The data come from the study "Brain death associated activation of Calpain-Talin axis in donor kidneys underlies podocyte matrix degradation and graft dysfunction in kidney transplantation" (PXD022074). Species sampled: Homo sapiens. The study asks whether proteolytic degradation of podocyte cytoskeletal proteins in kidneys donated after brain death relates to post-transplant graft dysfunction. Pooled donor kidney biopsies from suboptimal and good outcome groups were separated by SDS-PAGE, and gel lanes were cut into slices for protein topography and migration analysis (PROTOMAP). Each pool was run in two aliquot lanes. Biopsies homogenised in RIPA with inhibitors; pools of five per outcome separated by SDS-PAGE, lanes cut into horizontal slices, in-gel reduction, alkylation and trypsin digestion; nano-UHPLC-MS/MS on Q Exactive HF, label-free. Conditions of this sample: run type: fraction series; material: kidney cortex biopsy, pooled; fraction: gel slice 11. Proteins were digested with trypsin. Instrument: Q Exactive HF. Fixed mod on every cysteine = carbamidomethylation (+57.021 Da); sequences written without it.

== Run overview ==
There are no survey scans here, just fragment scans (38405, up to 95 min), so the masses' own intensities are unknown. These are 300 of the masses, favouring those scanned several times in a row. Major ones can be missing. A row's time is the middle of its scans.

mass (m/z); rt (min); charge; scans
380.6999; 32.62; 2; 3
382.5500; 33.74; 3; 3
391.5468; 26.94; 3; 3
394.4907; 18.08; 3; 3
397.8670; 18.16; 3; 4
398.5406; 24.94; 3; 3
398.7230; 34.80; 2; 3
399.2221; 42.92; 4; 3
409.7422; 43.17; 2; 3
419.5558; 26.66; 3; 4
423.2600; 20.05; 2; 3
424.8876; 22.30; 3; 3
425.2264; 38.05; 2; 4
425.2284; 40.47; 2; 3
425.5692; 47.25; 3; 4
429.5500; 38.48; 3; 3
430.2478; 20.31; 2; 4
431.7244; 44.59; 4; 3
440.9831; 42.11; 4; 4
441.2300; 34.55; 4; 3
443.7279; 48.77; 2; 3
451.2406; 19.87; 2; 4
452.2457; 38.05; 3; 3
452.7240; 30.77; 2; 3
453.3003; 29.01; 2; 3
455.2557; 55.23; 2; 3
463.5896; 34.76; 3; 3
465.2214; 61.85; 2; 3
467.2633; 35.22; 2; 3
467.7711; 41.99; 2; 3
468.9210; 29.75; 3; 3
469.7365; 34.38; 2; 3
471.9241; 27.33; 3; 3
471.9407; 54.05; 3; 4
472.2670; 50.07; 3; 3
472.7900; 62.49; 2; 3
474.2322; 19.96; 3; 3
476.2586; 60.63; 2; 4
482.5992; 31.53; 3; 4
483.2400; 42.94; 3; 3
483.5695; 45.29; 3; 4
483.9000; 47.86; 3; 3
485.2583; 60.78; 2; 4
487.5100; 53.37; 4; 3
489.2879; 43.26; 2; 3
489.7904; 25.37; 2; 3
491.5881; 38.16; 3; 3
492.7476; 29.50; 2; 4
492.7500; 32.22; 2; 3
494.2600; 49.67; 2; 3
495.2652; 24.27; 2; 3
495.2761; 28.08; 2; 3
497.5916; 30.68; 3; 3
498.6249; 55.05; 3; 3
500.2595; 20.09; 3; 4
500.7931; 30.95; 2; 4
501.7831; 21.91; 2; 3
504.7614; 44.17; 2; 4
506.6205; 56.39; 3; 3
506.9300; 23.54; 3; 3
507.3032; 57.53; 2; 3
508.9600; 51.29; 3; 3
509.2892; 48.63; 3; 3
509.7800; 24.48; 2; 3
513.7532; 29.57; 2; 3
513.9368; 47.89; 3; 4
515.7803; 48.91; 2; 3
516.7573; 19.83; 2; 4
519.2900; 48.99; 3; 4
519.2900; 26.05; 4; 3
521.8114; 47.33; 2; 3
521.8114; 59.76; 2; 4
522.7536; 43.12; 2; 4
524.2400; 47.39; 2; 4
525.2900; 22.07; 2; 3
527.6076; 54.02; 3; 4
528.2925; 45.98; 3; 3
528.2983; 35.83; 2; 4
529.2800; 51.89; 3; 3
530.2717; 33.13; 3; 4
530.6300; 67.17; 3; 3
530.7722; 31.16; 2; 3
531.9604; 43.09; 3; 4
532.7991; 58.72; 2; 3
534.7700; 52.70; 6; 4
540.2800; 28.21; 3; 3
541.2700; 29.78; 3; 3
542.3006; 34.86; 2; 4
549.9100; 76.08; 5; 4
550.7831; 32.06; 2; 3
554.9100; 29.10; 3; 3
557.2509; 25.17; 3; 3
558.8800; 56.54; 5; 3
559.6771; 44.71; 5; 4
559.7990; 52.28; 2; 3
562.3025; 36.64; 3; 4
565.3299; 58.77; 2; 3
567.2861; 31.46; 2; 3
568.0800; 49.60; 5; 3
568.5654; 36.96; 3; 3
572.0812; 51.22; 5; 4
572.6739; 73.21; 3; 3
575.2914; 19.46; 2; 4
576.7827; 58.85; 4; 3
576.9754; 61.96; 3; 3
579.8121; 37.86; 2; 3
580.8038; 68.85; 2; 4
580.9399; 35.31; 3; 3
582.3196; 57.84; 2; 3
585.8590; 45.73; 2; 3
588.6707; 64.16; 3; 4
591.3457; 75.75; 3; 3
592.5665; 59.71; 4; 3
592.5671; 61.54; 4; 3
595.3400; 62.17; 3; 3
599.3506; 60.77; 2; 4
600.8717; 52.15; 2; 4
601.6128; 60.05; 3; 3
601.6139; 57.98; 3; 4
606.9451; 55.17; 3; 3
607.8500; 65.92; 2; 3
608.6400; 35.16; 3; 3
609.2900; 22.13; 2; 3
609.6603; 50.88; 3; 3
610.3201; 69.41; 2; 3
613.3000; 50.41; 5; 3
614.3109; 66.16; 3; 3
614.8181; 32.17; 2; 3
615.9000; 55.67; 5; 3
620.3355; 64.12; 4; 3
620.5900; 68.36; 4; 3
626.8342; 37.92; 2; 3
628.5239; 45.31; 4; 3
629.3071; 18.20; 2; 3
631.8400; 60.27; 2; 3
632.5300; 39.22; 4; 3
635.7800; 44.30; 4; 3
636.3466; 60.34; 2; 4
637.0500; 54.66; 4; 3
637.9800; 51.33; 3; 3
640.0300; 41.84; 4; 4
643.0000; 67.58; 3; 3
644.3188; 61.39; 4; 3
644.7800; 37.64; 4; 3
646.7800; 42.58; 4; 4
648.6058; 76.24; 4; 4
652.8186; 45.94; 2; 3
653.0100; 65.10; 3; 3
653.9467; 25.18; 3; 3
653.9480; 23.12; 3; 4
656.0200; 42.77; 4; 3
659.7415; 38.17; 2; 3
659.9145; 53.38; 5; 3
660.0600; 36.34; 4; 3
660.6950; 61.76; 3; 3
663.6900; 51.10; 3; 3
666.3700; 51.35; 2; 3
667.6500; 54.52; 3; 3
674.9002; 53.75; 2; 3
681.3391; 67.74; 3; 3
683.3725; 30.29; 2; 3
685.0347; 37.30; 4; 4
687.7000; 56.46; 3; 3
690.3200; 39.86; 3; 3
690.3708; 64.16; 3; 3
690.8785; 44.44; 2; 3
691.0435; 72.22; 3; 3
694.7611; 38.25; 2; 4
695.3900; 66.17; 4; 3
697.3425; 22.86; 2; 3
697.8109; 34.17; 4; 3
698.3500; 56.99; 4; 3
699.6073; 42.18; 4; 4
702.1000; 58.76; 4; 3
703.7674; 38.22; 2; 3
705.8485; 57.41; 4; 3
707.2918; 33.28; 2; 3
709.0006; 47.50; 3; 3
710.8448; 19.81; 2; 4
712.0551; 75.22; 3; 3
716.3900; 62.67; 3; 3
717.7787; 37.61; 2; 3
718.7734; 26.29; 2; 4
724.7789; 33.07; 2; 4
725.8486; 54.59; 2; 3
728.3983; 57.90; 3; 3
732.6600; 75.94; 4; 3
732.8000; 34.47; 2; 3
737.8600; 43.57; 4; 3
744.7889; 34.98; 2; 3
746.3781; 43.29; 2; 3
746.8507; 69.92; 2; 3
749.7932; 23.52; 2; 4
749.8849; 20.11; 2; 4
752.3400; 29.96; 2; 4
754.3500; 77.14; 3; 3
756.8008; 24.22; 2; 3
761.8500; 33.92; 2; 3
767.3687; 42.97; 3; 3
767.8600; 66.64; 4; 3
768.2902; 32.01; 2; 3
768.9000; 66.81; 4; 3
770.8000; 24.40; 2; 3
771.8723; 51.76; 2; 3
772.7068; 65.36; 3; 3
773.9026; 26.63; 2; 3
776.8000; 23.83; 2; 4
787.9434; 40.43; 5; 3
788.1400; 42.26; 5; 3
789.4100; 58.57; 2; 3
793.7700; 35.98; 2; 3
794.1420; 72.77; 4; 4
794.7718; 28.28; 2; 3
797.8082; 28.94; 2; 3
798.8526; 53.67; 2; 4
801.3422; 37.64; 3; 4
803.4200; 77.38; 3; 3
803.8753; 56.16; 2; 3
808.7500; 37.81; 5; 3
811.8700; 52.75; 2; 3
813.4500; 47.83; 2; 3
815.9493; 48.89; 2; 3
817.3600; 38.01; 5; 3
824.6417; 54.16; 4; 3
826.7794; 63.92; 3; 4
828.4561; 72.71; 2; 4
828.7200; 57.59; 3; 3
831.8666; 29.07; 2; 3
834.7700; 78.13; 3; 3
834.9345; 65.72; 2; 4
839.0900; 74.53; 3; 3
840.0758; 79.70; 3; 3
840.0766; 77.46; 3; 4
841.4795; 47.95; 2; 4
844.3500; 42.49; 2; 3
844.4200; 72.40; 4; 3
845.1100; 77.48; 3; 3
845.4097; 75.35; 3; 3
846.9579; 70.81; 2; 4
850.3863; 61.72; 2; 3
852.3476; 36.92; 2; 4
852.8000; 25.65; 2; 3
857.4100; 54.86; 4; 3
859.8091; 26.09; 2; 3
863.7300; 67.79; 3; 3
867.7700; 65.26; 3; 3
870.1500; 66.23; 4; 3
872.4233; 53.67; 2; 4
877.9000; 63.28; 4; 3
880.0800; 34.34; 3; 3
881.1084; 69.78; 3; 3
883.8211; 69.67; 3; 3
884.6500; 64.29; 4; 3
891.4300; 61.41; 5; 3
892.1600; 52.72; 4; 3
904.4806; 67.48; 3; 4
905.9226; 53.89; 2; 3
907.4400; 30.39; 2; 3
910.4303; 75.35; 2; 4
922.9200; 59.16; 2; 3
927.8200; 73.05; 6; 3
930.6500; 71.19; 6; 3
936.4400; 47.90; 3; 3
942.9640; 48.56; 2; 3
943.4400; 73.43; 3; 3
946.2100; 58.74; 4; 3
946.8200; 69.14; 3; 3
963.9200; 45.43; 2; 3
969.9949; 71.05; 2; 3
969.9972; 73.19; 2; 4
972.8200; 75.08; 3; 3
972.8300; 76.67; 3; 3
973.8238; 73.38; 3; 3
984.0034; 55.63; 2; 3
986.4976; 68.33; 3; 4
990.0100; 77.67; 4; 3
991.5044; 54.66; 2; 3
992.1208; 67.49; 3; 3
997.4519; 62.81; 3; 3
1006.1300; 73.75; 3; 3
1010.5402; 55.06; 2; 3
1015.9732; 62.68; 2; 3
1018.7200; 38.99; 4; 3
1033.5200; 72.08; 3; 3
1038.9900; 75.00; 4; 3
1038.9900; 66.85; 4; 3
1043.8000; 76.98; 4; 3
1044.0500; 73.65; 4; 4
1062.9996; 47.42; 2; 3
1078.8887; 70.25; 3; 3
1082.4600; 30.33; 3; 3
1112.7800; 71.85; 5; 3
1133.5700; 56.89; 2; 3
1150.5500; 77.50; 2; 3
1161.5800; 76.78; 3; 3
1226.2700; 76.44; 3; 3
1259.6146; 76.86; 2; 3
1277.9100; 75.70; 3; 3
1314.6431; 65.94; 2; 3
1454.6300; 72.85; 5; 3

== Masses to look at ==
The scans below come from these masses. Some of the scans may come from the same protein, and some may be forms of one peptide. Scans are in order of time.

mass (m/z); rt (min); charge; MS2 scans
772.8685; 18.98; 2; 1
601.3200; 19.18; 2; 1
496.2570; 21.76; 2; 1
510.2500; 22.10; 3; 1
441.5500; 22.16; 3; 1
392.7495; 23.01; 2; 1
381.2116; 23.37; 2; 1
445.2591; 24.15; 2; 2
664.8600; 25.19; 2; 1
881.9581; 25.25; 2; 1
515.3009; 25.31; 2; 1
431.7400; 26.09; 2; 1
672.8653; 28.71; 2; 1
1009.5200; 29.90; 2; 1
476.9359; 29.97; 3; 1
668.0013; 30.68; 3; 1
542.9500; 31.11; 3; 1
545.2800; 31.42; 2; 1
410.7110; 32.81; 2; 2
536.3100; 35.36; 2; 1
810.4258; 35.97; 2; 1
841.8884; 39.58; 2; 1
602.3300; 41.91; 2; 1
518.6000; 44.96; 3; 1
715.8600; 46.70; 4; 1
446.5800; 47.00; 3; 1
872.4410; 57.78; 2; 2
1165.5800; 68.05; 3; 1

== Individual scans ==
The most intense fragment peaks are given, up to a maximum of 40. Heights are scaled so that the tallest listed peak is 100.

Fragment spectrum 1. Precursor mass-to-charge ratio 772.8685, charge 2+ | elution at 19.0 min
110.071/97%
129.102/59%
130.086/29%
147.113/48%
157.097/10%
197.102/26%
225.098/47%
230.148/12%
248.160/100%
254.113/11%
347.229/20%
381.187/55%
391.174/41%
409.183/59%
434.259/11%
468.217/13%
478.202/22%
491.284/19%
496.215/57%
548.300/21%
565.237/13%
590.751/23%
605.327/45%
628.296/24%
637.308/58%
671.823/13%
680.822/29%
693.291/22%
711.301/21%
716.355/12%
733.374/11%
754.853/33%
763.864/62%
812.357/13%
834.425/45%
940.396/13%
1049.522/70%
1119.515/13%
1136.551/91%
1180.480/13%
Call: (+26)-ASSHSSQTQGGGSVTK (confidence 0.90)
Fragment ions: 110.071 [imm H], 129.102 [y1-18], 130.086 [y1-17], 147.113 [y1], 157.097 [a2], 197.102 [int. SH-28], 225.098 [int. SH], 230.148 [y2-18], 248.160 [y2], 254.113 [b3-18], 347.229 [y3], 381.187 [a4], 391.174 [b4-18], 409.183 [b4], 434.259 [y4], 468.217 [a5], 478.202 [b5-18], 491.284 [y5], 496.215 [b5], 548.300 [y6], 565.237 [b6-18], 590.751 [b13-18^2], 605.327 [y7], 628.296 [y13-18^2], 637.308 [y13^2], 671.823 [y14-18^2], 680.822 [y14^2], 693.291 [b7-18], 711.301 [b7], 716.355 [y8-17], 733.374 [y8], 763.864 [precursor-18^2], 812.357 [b8], 834.425 [y9], 940.396 [b9], 1049.522 [y11], 1119.515 [y12-17], 1136.551 [y12], 1180.480 [b13-18]

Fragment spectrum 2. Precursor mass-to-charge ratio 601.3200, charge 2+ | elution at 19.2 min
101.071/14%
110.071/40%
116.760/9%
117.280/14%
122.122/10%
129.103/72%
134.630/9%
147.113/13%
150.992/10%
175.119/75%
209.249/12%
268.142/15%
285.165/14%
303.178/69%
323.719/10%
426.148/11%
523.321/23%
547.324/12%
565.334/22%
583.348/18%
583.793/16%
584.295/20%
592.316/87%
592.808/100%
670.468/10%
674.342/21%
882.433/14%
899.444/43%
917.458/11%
Call: QRKDELEQR (confidence 0.90)
Fragment ions: 101.071 [a1], 175.119 [y1], 268.142 [b2-17], 285.165 [b2], 303.178 [y2], 592.316 [precursor-18^2], 592.808 [precursor-17^2], 674.342 [y5], 882.433 [b7-17], 899.444 [b7], 917.458 [y7]

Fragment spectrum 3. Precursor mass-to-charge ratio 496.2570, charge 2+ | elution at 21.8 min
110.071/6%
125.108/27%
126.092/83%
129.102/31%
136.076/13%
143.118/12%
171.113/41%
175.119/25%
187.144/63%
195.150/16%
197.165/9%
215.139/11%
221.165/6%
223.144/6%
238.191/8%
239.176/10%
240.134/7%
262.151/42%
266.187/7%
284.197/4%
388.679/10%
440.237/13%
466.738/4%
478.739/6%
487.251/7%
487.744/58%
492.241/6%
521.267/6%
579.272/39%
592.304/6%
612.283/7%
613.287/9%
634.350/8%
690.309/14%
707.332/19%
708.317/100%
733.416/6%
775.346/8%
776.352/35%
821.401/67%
Call: (ac)-KLESTESR (confidence 0.90)
Fragment ions: 143.118 [a1], 171.113 [b1], 175.119 [y1], 262.151 [y2], 266.187 [b2-18], 284.197 [b2], 487.251 [precursor-18^2], 487.744 [precursor-17^2], 492.241 [y4], 579.272 [y5], 690.309 [y6-18], 708.317 [y6], 821.401 [y7]

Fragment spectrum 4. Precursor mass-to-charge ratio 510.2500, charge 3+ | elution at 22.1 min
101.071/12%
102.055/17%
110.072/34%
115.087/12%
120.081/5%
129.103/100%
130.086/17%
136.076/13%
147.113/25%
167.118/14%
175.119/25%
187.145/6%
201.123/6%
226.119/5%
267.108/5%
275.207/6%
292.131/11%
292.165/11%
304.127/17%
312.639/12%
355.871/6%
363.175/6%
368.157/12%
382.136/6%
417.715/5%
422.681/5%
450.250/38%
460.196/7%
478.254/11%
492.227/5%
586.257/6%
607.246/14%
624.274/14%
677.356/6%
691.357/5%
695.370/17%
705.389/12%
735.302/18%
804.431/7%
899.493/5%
Call: (+26)-AQHEDQVEQYKK (confidence 0.85)
Fragment ions: 101.071 [imm Q], 102.055 [imm E], 110.072 [imm H], 129.103 [y1-18], 130.086 [y1-17], 136.076 [imm Y], 147.113 [y1], 226.119 [b2], 275.207 [y2], 304.127 [b5^2], 363.175 [b3], 368.157 [b6^2], 382.136 [int. HED], 492.227 [b4], 607.246 [b5], 677.356 [y5-18], 695.370 [y5], 735.302 [b6]

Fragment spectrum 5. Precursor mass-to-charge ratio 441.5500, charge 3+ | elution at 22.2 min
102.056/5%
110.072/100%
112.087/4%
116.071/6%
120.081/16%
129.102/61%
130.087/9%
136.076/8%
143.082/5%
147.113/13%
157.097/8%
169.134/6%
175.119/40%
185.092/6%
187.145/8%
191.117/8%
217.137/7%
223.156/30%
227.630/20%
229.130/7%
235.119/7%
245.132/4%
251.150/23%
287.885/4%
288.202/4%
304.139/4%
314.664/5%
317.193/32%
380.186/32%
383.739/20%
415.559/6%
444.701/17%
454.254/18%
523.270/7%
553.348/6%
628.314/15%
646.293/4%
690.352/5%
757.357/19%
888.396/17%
Call: SPHIMESSHAAR (confidence 0.90)
Fragment ions: 102.056 [imm E], 110.072 [imm H], 112.087 [imm R-17], 143.082 [int. AA], 157.097 [a2], 175.119 [y1], 185.092 [b2], 217.137 [int. IM-28], 223.156 [int. HI-28], 227.630 [y4^2], 229.130 [y2-17], 235.119 [int. PH], 245.132 [int. IM], 251.150 [int. HI], 304.139 [b3-18], 314.664 [y6^2], 317.193 [y3], 380.186 [y10^3], 444.701 [y8^2], 454.254 [y4], 523.270 [y5-18], 628.314 [y6], 757.357 [y7], 888.396 [y8]

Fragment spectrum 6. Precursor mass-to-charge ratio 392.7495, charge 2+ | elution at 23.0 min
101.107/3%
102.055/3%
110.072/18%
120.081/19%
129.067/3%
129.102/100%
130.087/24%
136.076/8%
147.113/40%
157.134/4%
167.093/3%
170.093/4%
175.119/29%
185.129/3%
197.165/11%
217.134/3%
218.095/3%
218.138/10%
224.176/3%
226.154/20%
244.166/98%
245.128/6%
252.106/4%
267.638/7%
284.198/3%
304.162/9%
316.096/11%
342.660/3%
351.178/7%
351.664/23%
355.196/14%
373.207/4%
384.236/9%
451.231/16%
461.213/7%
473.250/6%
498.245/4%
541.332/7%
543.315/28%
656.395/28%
Call: KLAVEPK (confidence 0.99)
Fragment ions: 101.107 [a1], 102.055 [imm E], 129.102 [y1-18], 130.087 [y1-17], 147.113 [y1], 157.134 [int. LA-28], 185.129 [int. LA], 224.176 [b2-18], 226.154 [y2-18], 244.166 [y2], 284.198 [int. LAV], 355.196 [y3-18], 373.207 [y3], 384.236 [precursor-17^2], 541.332 [b5], 543.315 [y5], 656.395 [y6]

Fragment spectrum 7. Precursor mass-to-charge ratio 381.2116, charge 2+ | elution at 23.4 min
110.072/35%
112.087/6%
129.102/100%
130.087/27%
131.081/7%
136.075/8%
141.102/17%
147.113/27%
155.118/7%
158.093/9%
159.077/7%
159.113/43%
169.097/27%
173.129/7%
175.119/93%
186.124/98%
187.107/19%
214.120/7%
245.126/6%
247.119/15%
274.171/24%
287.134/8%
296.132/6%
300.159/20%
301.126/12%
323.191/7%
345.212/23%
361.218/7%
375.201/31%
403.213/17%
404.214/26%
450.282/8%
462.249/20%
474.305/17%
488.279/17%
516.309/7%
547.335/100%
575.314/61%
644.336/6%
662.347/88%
Call: VSSLAER (confidence 0.99)
Fragment ions: 112.087 [imm R-17], 158.093 [y1-17], 159.113 [a2], 169.097 [b2-18], 175.119 [y1], 187.107 [b2], 287.134 [y2-17], 375.201 [y3], 488.279 [y4], 575.314 [y5], 644.336 [y6-18], 662.347 [y6]

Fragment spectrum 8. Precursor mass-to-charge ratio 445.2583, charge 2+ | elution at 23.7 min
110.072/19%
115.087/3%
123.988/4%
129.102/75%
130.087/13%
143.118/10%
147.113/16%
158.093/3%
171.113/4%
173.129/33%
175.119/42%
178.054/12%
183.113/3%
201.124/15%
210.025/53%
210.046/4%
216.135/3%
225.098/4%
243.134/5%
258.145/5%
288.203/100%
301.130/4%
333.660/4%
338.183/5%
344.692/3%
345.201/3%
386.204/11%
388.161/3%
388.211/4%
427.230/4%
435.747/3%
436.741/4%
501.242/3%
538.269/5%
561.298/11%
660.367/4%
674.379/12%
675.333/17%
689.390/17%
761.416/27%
Call: KSKEEIR (confidence 0.30); else KSKEELR (confidence 0.30); else KSVESALR (confidence 0.20); else TVKEREK (confidence 0.05)
Fragment ions for the leading candidate: 158.093 [y1-17], 175.119 [y1], 216.135 [b2], 288.203 [y2], 436.741 [precursor-17^2], 674.379 [y5], 761.416 [y6]

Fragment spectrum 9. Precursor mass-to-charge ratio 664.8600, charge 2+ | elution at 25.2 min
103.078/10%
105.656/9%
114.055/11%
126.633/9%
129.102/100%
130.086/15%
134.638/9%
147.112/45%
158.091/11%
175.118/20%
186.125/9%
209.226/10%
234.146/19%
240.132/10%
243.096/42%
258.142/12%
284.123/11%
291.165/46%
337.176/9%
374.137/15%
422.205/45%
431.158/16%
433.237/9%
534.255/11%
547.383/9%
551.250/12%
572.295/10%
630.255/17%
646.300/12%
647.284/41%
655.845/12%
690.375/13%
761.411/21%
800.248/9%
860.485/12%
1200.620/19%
Call: KGPGEVAGTVTGQK (confidence 0.99)
Fragment ions: 129.102 [y1-18], 130.086 [y1-17], 147.112 [y1], 186.125 [b2], 258.142 [y2-17], 284.123 [int. PGE], 337.176 [y7-17^2], 433.237 [y4], 572.295 [y12^2], 655.845 [precursor-18^2], 690.375 [y7], 761.411 [y8], 860.485 [y9], 1200.620 [y13]

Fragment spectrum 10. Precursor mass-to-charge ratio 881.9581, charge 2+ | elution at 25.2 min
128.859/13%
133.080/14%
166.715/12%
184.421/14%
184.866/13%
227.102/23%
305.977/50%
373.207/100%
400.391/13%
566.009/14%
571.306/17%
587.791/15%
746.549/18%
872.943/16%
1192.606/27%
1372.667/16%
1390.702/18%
Call: LRLEHEQASQPTPEK (confidence 0.60)
Fragment ions: 227.102 [int. PE], 373.207 [y3], 571.306 [y5], 587.791 [b10-18^2], 872.943 [precursor-18^2], 1192.606 [b10], 1390.702 [b12]

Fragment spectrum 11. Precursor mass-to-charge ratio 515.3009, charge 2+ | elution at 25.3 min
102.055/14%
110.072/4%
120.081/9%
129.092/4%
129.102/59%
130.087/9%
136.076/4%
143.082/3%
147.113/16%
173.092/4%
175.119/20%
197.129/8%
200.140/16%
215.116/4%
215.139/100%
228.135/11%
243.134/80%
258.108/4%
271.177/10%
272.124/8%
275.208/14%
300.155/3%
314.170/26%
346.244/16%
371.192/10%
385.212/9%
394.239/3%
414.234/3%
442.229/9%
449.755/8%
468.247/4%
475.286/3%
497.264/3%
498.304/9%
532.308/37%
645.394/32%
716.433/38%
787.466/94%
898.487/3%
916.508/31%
Call: LEAALGEAKK (confidence 0.99)
Fragment ions: 102.055 [imm E], 129.102 [y1-18], 130.087 [y1-17], 143.082 [int. AA], 147.113 [y1], 200.140 [int. AK], 215.139 [a2], 243.134 [b2], 258.108 [int. GEA], 272.124 [int. EAA], 275.208 [y2], 300.155 [int. LGE], 314.170 [b3], 346.244 [y3], 371.192 [int. ALGE], 385.212 [b4], 394.239 [y8^2], 449.755 [y9-18^2], 475.286 [y4], 532.308 [y5], 645.394 [y6], 716.433 [y7], 787.466 [y8], 898.487 [y9-18], 916.508 [y9]

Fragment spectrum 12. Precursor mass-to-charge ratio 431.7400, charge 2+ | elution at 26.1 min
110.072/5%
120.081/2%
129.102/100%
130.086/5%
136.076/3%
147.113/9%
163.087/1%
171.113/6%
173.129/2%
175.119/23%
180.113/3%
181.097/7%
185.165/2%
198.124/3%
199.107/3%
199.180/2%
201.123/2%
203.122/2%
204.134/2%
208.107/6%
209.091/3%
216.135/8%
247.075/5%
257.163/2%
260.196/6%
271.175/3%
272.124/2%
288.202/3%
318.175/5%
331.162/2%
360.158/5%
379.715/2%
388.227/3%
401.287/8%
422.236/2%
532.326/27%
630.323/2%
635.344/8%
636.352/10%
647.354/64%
Call: KSDFPLR (confidence 0.90)
Fragment ions: 120.081 [imm F], 175.119 [y1], 198.124 [b2-18], 199.107 [b2-17], 216.135 [b2], 271.175 [y2-17], 288.202 [y2], 331.162 [b3], 360.158 [int. DFP], 532.326 [y4], 630.323 [y5-17], 647.354 [y5]

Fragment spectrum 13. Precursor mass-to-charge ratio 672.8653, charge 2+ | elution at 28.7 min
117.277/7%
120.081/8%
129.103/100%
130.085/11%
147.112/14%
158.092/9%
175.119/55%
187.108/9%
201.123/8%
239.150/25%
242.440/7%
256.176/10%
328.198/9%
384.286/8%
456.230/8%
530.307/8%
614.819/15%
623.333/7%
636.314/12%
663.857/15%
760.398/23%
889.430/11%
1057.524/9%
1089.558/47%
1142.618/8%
Call: VRSLETENAGLR (confidence 0.99)
Fragment ions: 158.092 [y1-17], 175.119 [y1], 201.123 [int. SL], 239.150 [b2-17], 256.176 [b2], 328.198 [y3-17], 456.230 [b8-18^2], 530.307 [y5], 614.819 [y11-17^2], 623.333 [y11^2], 663.857 [precursor-18^2], 760.398 [y7], 889.430 [y8], 1057.524 [b10], 1089.558 [y10]

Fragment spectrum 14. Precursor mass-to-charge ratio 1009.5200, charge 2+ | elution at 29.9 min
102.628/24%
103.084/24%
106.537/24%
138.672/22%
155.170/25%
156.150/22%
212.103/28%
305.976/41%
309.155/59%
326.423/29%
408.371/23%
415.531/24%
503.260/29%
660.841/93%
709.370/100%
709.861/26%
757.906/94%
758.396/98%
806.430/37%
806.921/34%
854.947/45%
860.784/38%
Call: GGPPPPPPPPHNSGPPPPPAR picked at isotope +1 (confidence 0.65)
Fragment ions: 212.103 [b3], 309.155 [b4], 503.260 [b6], 660.841 [y13^2], 709.370 [y14^2], 757.906 [y15^2], 806.430 [y16^2], 854.947 [y17^2]

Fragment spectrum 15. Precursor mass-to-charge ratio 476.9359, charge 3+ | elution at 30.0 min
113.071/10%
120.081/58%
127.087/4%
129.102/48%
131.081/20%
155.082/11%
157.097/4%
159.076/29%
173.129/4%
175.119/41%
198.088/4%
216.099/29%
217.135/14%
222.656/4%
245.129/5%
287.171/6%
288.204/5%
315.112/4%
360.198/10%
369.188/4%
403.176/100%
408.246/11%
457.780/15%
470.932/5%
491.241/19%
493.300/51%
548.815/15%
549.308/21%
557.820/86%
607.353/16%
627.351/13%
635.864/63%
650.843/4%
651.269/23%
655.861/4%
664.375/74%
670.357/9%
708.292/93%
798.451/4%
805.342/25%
Call: TGGVEAVKNELRR (confidence 0.99)
Fragment ions: 129.102 [int. GV-28], 131.081 [a2], 157.097 [int. GV], 159.076 [b2], 175.119 [y1], 198.088 [b3-18], 216.099 [b3], 222.656 [y3^2], 408.246 [y6^2], 457.780 [y7^2], 470.932 [precursor-18^3], 493.300 [y8^2], 548.815 [y9-18^2], 549.308 [y9-17^2], 557.820 [y9^2], 607.353 [y10^2], 627.351 [y11-17^2], 635.864 [y11^2], 655.861 [y12-17^2], 664.375 [y12^2], 670.357 [y5-17], 798.451 [y6-17]

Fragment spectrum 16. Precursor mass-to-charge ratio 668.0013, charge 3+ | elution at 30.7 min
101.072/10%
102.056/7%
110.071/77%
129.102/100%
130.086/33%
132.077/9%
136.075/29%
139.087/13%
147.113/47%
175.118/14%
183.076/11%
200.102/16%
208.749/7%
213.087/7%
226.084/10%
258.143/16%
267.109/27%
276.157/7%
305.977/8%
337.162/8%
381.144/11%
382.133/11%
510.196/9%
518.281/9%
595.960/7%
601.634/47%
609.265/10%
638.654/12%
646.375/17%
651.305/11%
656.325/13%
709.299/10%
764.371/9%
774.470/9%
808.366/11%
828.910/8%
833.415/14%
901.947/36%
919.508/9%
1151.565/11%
Call: AQHEDQVEQYKKELEK (confidence 0.99)
Fragment ions: 101.072 [imm Q], 102.056 [imm E], 110.071 [imm H], 129.102 [y1-18], 130.086 [y1-17], 136.075 [imm Y], 147.113 [y1], 183.076 [b2-17], 200.102 [b2], 258.143 [y2-18], 267.109 [int. HE], 276.157 [y2], 337.162 [b3], 382.133 [int. HED], 510.196 [int. QHED], 518.281 [y4], 601.634 [y14^3], 646.375 [y5], 709.299 [b6], 774.470 [y6], 808.366 [b7], 833.415 [y13^2], 901.947 [y14^2]

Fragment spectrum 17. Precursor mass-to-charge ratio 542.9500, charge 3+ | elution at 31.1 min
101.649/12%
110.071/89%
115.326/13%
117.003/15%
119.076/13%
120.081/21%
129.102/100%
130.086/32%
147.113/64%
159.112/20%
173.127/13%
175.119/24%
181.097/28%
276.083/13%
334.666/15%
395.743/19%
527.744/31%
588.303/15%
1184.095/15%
Call: unknown

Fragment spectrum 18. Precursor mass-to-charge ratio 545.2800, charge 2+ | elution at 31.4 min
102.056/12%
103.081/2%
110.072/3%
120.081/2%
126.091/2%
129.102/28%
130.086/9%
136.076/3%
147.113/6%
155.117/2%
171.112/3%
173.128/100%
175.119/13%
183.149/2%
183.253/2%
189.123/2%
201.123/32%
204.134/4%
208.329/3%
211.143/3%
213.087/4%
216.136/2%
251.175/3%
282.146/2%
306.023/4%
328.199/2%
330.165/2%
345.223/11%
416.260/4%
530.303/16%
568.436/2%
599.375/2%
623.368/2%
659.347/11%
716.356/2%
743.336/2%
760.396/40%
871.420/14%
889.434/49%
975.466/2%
Relative to scan 13, the neutral mass is about 255.17 Da lighter. Recurring here: that scan's y1, y5, y7 and y8.
Call: SLETENAGLR (confidence 0.99)
Fragment ions: 102.056 [imm E], 171.112 [int. GL], 173.128 [a2], 175.119 [y1], 201.123 [b2], 328.199 [y3-17], 330.165 [b3], 345.223 [y3], 416.260 [y4], 530.303 [y5], 659.347 [y6], 760.396 [y7], 871.420 [y8-18], 889.434 [y8]

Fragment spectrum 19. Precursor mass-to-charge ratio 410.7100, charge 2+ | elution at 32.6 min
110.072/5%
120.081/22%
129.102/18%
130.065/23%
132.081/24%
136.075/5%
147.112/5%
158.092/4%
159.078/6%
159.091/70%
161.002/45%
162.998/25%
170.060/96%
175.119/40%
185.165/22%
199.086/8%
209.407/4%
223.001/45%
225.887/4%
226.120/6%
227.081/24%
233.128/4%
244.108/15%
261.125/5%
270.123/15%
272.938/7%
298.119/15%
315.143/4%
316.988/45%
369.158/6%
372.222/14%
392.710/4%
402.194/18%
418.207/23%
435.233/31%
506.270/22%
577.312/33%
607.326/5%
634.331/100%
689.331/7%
Call: WGAAPYR (confidence 0.99)
Fragment ions: 136.075 [imm Y], 158.092 [y1-17], 159.091 [imm W], 175.119 [y1], 233.128 [int. PY-28], 244.108 [b2], 261.125 [int. PY], 315.143 [b3], 402.194 [precursor-17^2], 418.207 [y3-17], 435.233 [y3], 506.270 [y4], 577.312 [y5], 634.331 [y6]

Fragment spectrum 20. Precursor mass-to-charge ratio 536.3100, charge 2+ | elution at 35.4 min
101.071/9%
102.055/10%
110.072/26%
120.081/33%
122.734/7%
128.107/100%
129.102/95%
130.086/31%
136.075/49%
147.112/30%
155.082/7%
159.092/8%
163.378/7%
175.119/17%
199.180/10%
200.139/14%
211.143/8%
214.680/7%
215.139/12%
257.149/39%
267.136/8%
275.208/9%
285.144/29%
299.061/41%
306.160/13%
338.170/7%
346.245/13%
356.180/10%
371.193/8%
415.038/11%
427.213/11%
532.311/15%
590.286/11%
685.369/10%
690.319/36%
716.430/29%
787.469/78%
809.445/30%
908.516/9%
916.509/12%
Against scan 11, the neutral mass is about 42.02 Da heavier. Shared peaks include that scan's y1, y2, y3, y5, y7, y8 and y9. Shifted by that mass: scan 11's b2 to 285.144, b3 to 356.180.
Call: (ac)-LEAALGEAKK (confidence 0.80)
Fragment ions: 102.055 [imm E], 128.107 [a1], 129.102 [y1-18], 130.086 [y1-17], 147.112 [y1], 200.139 [int. AK], 257.149 [a2], 267.136 [b2-18], 275.208 [y2], 285.144 [b2], 338.170 [b3-18], 346.245 [y3], 356.180 [b3], 371.193 [int. ALGE], 427.213 [b4], 532.311 [y5], 716.430 [y7], 787.469 [y8], 916.509 [y9]

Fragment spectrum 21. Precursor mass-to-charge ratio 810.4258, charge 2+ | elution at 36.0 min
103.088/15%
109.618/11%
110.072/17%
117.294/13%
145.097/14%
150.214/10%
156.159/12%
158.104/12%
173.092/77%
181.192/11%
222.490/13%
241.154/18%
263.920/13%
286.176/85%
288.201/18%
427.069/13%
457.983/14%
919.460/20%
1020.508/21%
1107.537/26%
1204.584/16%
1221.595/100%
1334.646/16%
Call: TALINSTGEEVAMRK (confidence 0.90)
Fragment ions: 145.097 [a2], 173.092 [b2], 286.176 [b3], 919.460 [y8], 1020.508 [y9], 1107.537 [y10], 1204.584 [y11-17], 1221.595 [y11]

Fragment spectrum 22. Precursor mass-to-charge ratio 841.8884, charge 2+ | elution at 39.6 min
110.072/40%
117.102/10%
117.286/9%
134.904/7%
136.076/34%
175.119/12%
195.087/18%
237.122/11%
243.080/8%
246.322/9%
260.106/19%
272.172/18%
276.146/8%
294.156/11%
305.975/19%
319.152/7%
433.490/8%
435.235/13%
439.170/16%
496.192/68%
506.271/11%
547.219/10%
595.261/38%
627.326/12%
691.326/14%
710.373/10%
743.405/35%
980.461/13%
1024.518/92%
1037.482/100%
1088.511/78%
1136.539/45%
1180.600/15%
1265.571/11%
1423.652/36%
Call: VCGTEVGCSNIAYPR (confidence 0.99)
Fragment ions: 136.076 [imm Y], 175.119 [y1], 260.106 [b2], 272.172 [y2], 435.235 [y3], 506.271 [y4], 547.219 [b5], 980.461 [y8], 1037.482 [y9], 1423.652 [y13]

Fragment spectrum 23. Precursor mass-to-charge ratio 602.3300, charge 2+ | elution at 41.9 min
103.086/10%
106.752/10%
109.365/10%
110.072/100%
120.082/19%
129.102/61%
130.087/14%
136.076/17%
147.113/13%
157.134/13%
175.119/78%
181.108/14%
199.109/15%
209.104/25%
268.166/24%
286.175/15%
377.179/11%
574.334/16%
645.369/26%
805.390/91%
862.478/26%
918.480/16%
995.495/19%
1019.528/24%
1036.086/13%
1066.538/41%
Call: LATLCAQLSAR (confidence 0.99)
Fragment ions: 157.134 [a2], 175.119 [y1], 268.166 [b3-18], 286.175 [b3], 574.334 [y5], 645.369 [y6], 805.390 [y7], 918.480 [y8], 1019.528 [y9]

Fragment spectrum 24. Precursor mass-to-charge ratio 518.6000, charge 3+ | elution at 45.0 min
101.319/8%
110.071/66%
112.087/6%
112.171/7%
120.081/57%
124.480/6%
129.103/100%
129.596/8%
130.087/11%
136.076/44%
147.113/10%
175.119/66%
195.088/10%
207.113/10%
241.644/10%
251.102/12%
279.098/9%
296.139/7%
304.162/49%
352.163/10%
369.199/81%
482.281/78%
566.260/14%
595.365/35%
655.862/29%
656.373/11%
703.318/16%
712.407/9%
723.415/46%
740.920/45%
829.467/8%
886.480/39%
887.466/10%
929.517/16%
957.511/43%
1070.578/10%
Call: unknown
A peptide near this m/z would explain some peaks: AGLLRPDYALLGHR/3 at m/z 517.96, with 175.119 [y1], 369.199 [y3], 482.281 [y4], 595.365 [y5], 723.415 [b7], 829.467 [y7], 886.480 [b8], 957.511 [b9]

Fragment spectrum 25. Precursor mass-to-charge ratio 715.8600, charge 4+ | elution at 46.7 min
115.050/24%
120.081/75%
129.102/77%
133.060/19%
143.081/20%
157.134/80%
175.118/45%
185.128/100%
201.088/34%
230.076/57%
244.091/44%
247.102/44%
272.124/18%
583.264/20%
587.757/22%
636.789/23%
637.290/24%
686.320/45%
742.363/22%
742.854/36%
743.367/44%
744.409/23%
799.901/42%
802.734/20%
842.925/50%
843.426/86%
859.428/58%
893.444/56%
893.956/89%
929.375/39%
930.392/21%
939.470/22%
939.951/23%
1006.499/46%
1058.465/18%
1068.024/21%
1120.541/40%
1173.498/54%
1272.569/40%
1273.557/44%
Call: LAAEAGNVTRPPTDLSFNFDANKQQR (confidence 0.90)
Fragment ions: 120.081 [imm F], 157.134 [a2], 175.118 [y1], 185.128 [b2], 272.124 [int. AAE], 744.409 [y6], 859.428 [y7], 939.470 [y16^2], 1006.499 [y8], 1068.024 [y18^2], 1120.541 [y9]

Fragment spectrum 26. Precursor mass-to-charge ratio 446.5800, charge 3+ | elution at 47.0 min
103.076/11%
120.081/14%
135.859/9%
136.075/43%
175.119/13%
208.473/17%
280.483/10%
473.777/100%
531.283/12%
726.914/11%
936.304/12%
Call: AAAGPLPPISADTR picked at isotope +1 (confidence 0.40)
Fragment ions: 175.119 [y1]

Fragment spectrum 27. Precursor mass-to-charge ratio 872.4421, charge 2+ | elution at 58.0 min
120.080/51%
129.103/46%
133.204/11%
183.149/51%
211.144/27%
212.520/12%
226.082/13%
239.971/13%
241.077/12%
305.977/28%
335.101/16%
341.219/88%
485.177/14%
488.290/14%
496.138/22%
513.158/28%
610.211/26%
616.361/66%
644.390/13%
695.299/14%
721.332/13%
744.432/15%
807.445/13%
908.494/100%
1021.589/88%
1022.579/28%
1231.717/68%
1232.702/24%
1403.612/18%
Call: (pyro)-QNGDDPLLTYRFPPK (confidence 0.99)
Fragment ions: 120.080 [imm F], 129.103 [y1-18], 183.149 [int. PL-28], 211.144 [int. PL], 226.082 [b2], 341.219 [y3], 488.290 [y4], 496.138 [b5-17], 513.158 [b5], 610.211 [b6], 616.361 [y10^2], 644.390 [y5], 807.445 [y6], 908.494 [y7], 1021.589 [y8], 1231.717 [y10]

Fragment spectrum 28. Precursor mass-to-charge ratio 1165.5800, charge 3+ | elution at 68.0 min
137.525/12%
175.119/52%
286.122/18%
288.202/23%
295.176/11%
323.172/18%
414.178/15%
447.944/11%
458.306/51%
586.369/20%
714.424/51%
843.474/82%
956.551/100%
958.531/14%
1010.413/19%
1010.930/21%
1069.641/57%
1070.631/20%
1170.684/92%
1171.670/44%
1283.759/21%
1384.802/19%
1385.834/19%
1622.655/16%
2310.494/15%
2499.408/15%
Call: ATYIGTSNWSGNYFTETAGTSLLVTQNGRGGLR picked at isotope +2 (confidence 0.45); else ATYIGTSN(deam)WSGNYFTETAGTSLLVTQNGRGGLR picked at isotope +1 (confidence 0.05)
Either deamidation, or the instrument picked a heavier isotope.
Fragment ions for the leading candidate: 175.119 [y1], 288.202 [y2], 958.531 [y9], 1170.684 [y11], 1283.759 [y12]

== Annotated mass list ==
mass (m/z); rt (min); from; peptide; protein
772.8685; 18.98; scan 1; (+26)-ASSHSSQTQGGGSVTK; LMNA
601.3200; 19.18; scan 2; QRKDELEQR; DTNB (or a close relative)
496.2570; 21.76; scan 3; (ac)-KLESTESR; LMNA
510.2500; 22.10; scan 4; (+26)-AQHEDQVEQYKK; LMNA
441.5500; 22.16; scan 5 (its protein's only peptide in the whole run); SPHIMESSHAAR; SERAC1 (rests on one peptide)
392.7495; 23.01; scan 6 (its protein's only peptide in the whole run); KLAVEPK; ICAM2 (rests on one peptide)
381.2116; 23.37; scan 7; VSSLAER; WASF2 (or a close relative)
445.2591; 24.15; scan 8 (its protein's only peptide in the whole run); KSKEEIR (only a guess); RASGRP1 (or a close relative), if the peptide is right (rests on one peptide)
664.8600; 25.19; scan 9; KGPGEVAGTVTGQK; METTL3
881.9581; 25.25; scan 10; LRLEHEQASQPTPEK (uncertain); DTNB (or a close relative), if the peptide is right
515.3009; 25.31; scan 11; LEAALGEAKK; LMNA
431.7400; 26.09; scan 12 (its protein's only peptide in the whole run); KSDFPLR; ZNF613 (rests on one peptide)
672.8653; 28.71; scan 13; VRSLETENAGLR; LMNA
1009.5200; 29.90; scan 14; GGPPPPPPPPHNSGPPPPPAR picked at isotope +1 (uncertain); WASL, if the peptide is right
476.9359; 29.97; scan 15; TGGVEAVKNELRR; WASL
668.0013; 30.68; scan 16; AQHEDQVEQYKKELEK; LMNA
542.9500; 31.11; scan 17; unknown; -
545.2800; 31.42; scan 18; SLETENAGLR; LMNA
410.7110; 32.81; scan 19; WGAAPYR; PGLYRP2
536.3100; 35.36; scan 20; (ac)-LEAALGEAKK (uncertain); LMNA, if the peptide is right
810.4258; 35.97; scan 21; TALINSTGEEVAMRK; LMNA
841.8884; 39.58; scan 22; VCGTEVGCSNIAYPR; SLC5A2
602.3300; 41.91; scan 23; LATLCAQLSAR; SMPD1
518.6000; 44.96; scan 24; unknown; -
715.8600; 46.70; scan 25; LAAEAGNVTRPPTDLSFNFDANKQQR; DTNB
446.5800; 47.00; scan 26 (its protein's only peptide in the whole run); AAAGPLPPISADTR picked at isotope +1 (only a guess); PCLO, if the peptide is right (rests on one peptide)
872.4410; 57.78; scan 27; (pyro)-QNGDDPLLTYRFPPK; LMNA
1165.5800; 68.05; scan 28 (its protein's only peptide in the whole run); ATYIGTSNWSGNYFTETAGTSLLVTQNGRGGLR picked at isotope +2 (only a guess); PLD3, if the peptide is right (rests on one peptide)

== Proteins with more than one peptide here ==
- Scans 1, 3, 4, 11, 13, 16, 18, 21 and 27: 9 peptides of Prelamin-A/C (LMNA, P02545). These scans cover residues 49-60, 172-181, 250-265, 402-417, 420-427, 472-486 and 528-542 of its 664 residues. Scan 20 may belong here too.
- Scans 2 and 25: 2 peptides of Dystrobrevin beta (DTNB, O60941). These scans cover residues 412-437 and 487-495 of its 627 residues. 1 of the peptides could also come from a close relative. Scan 10 may belong here too.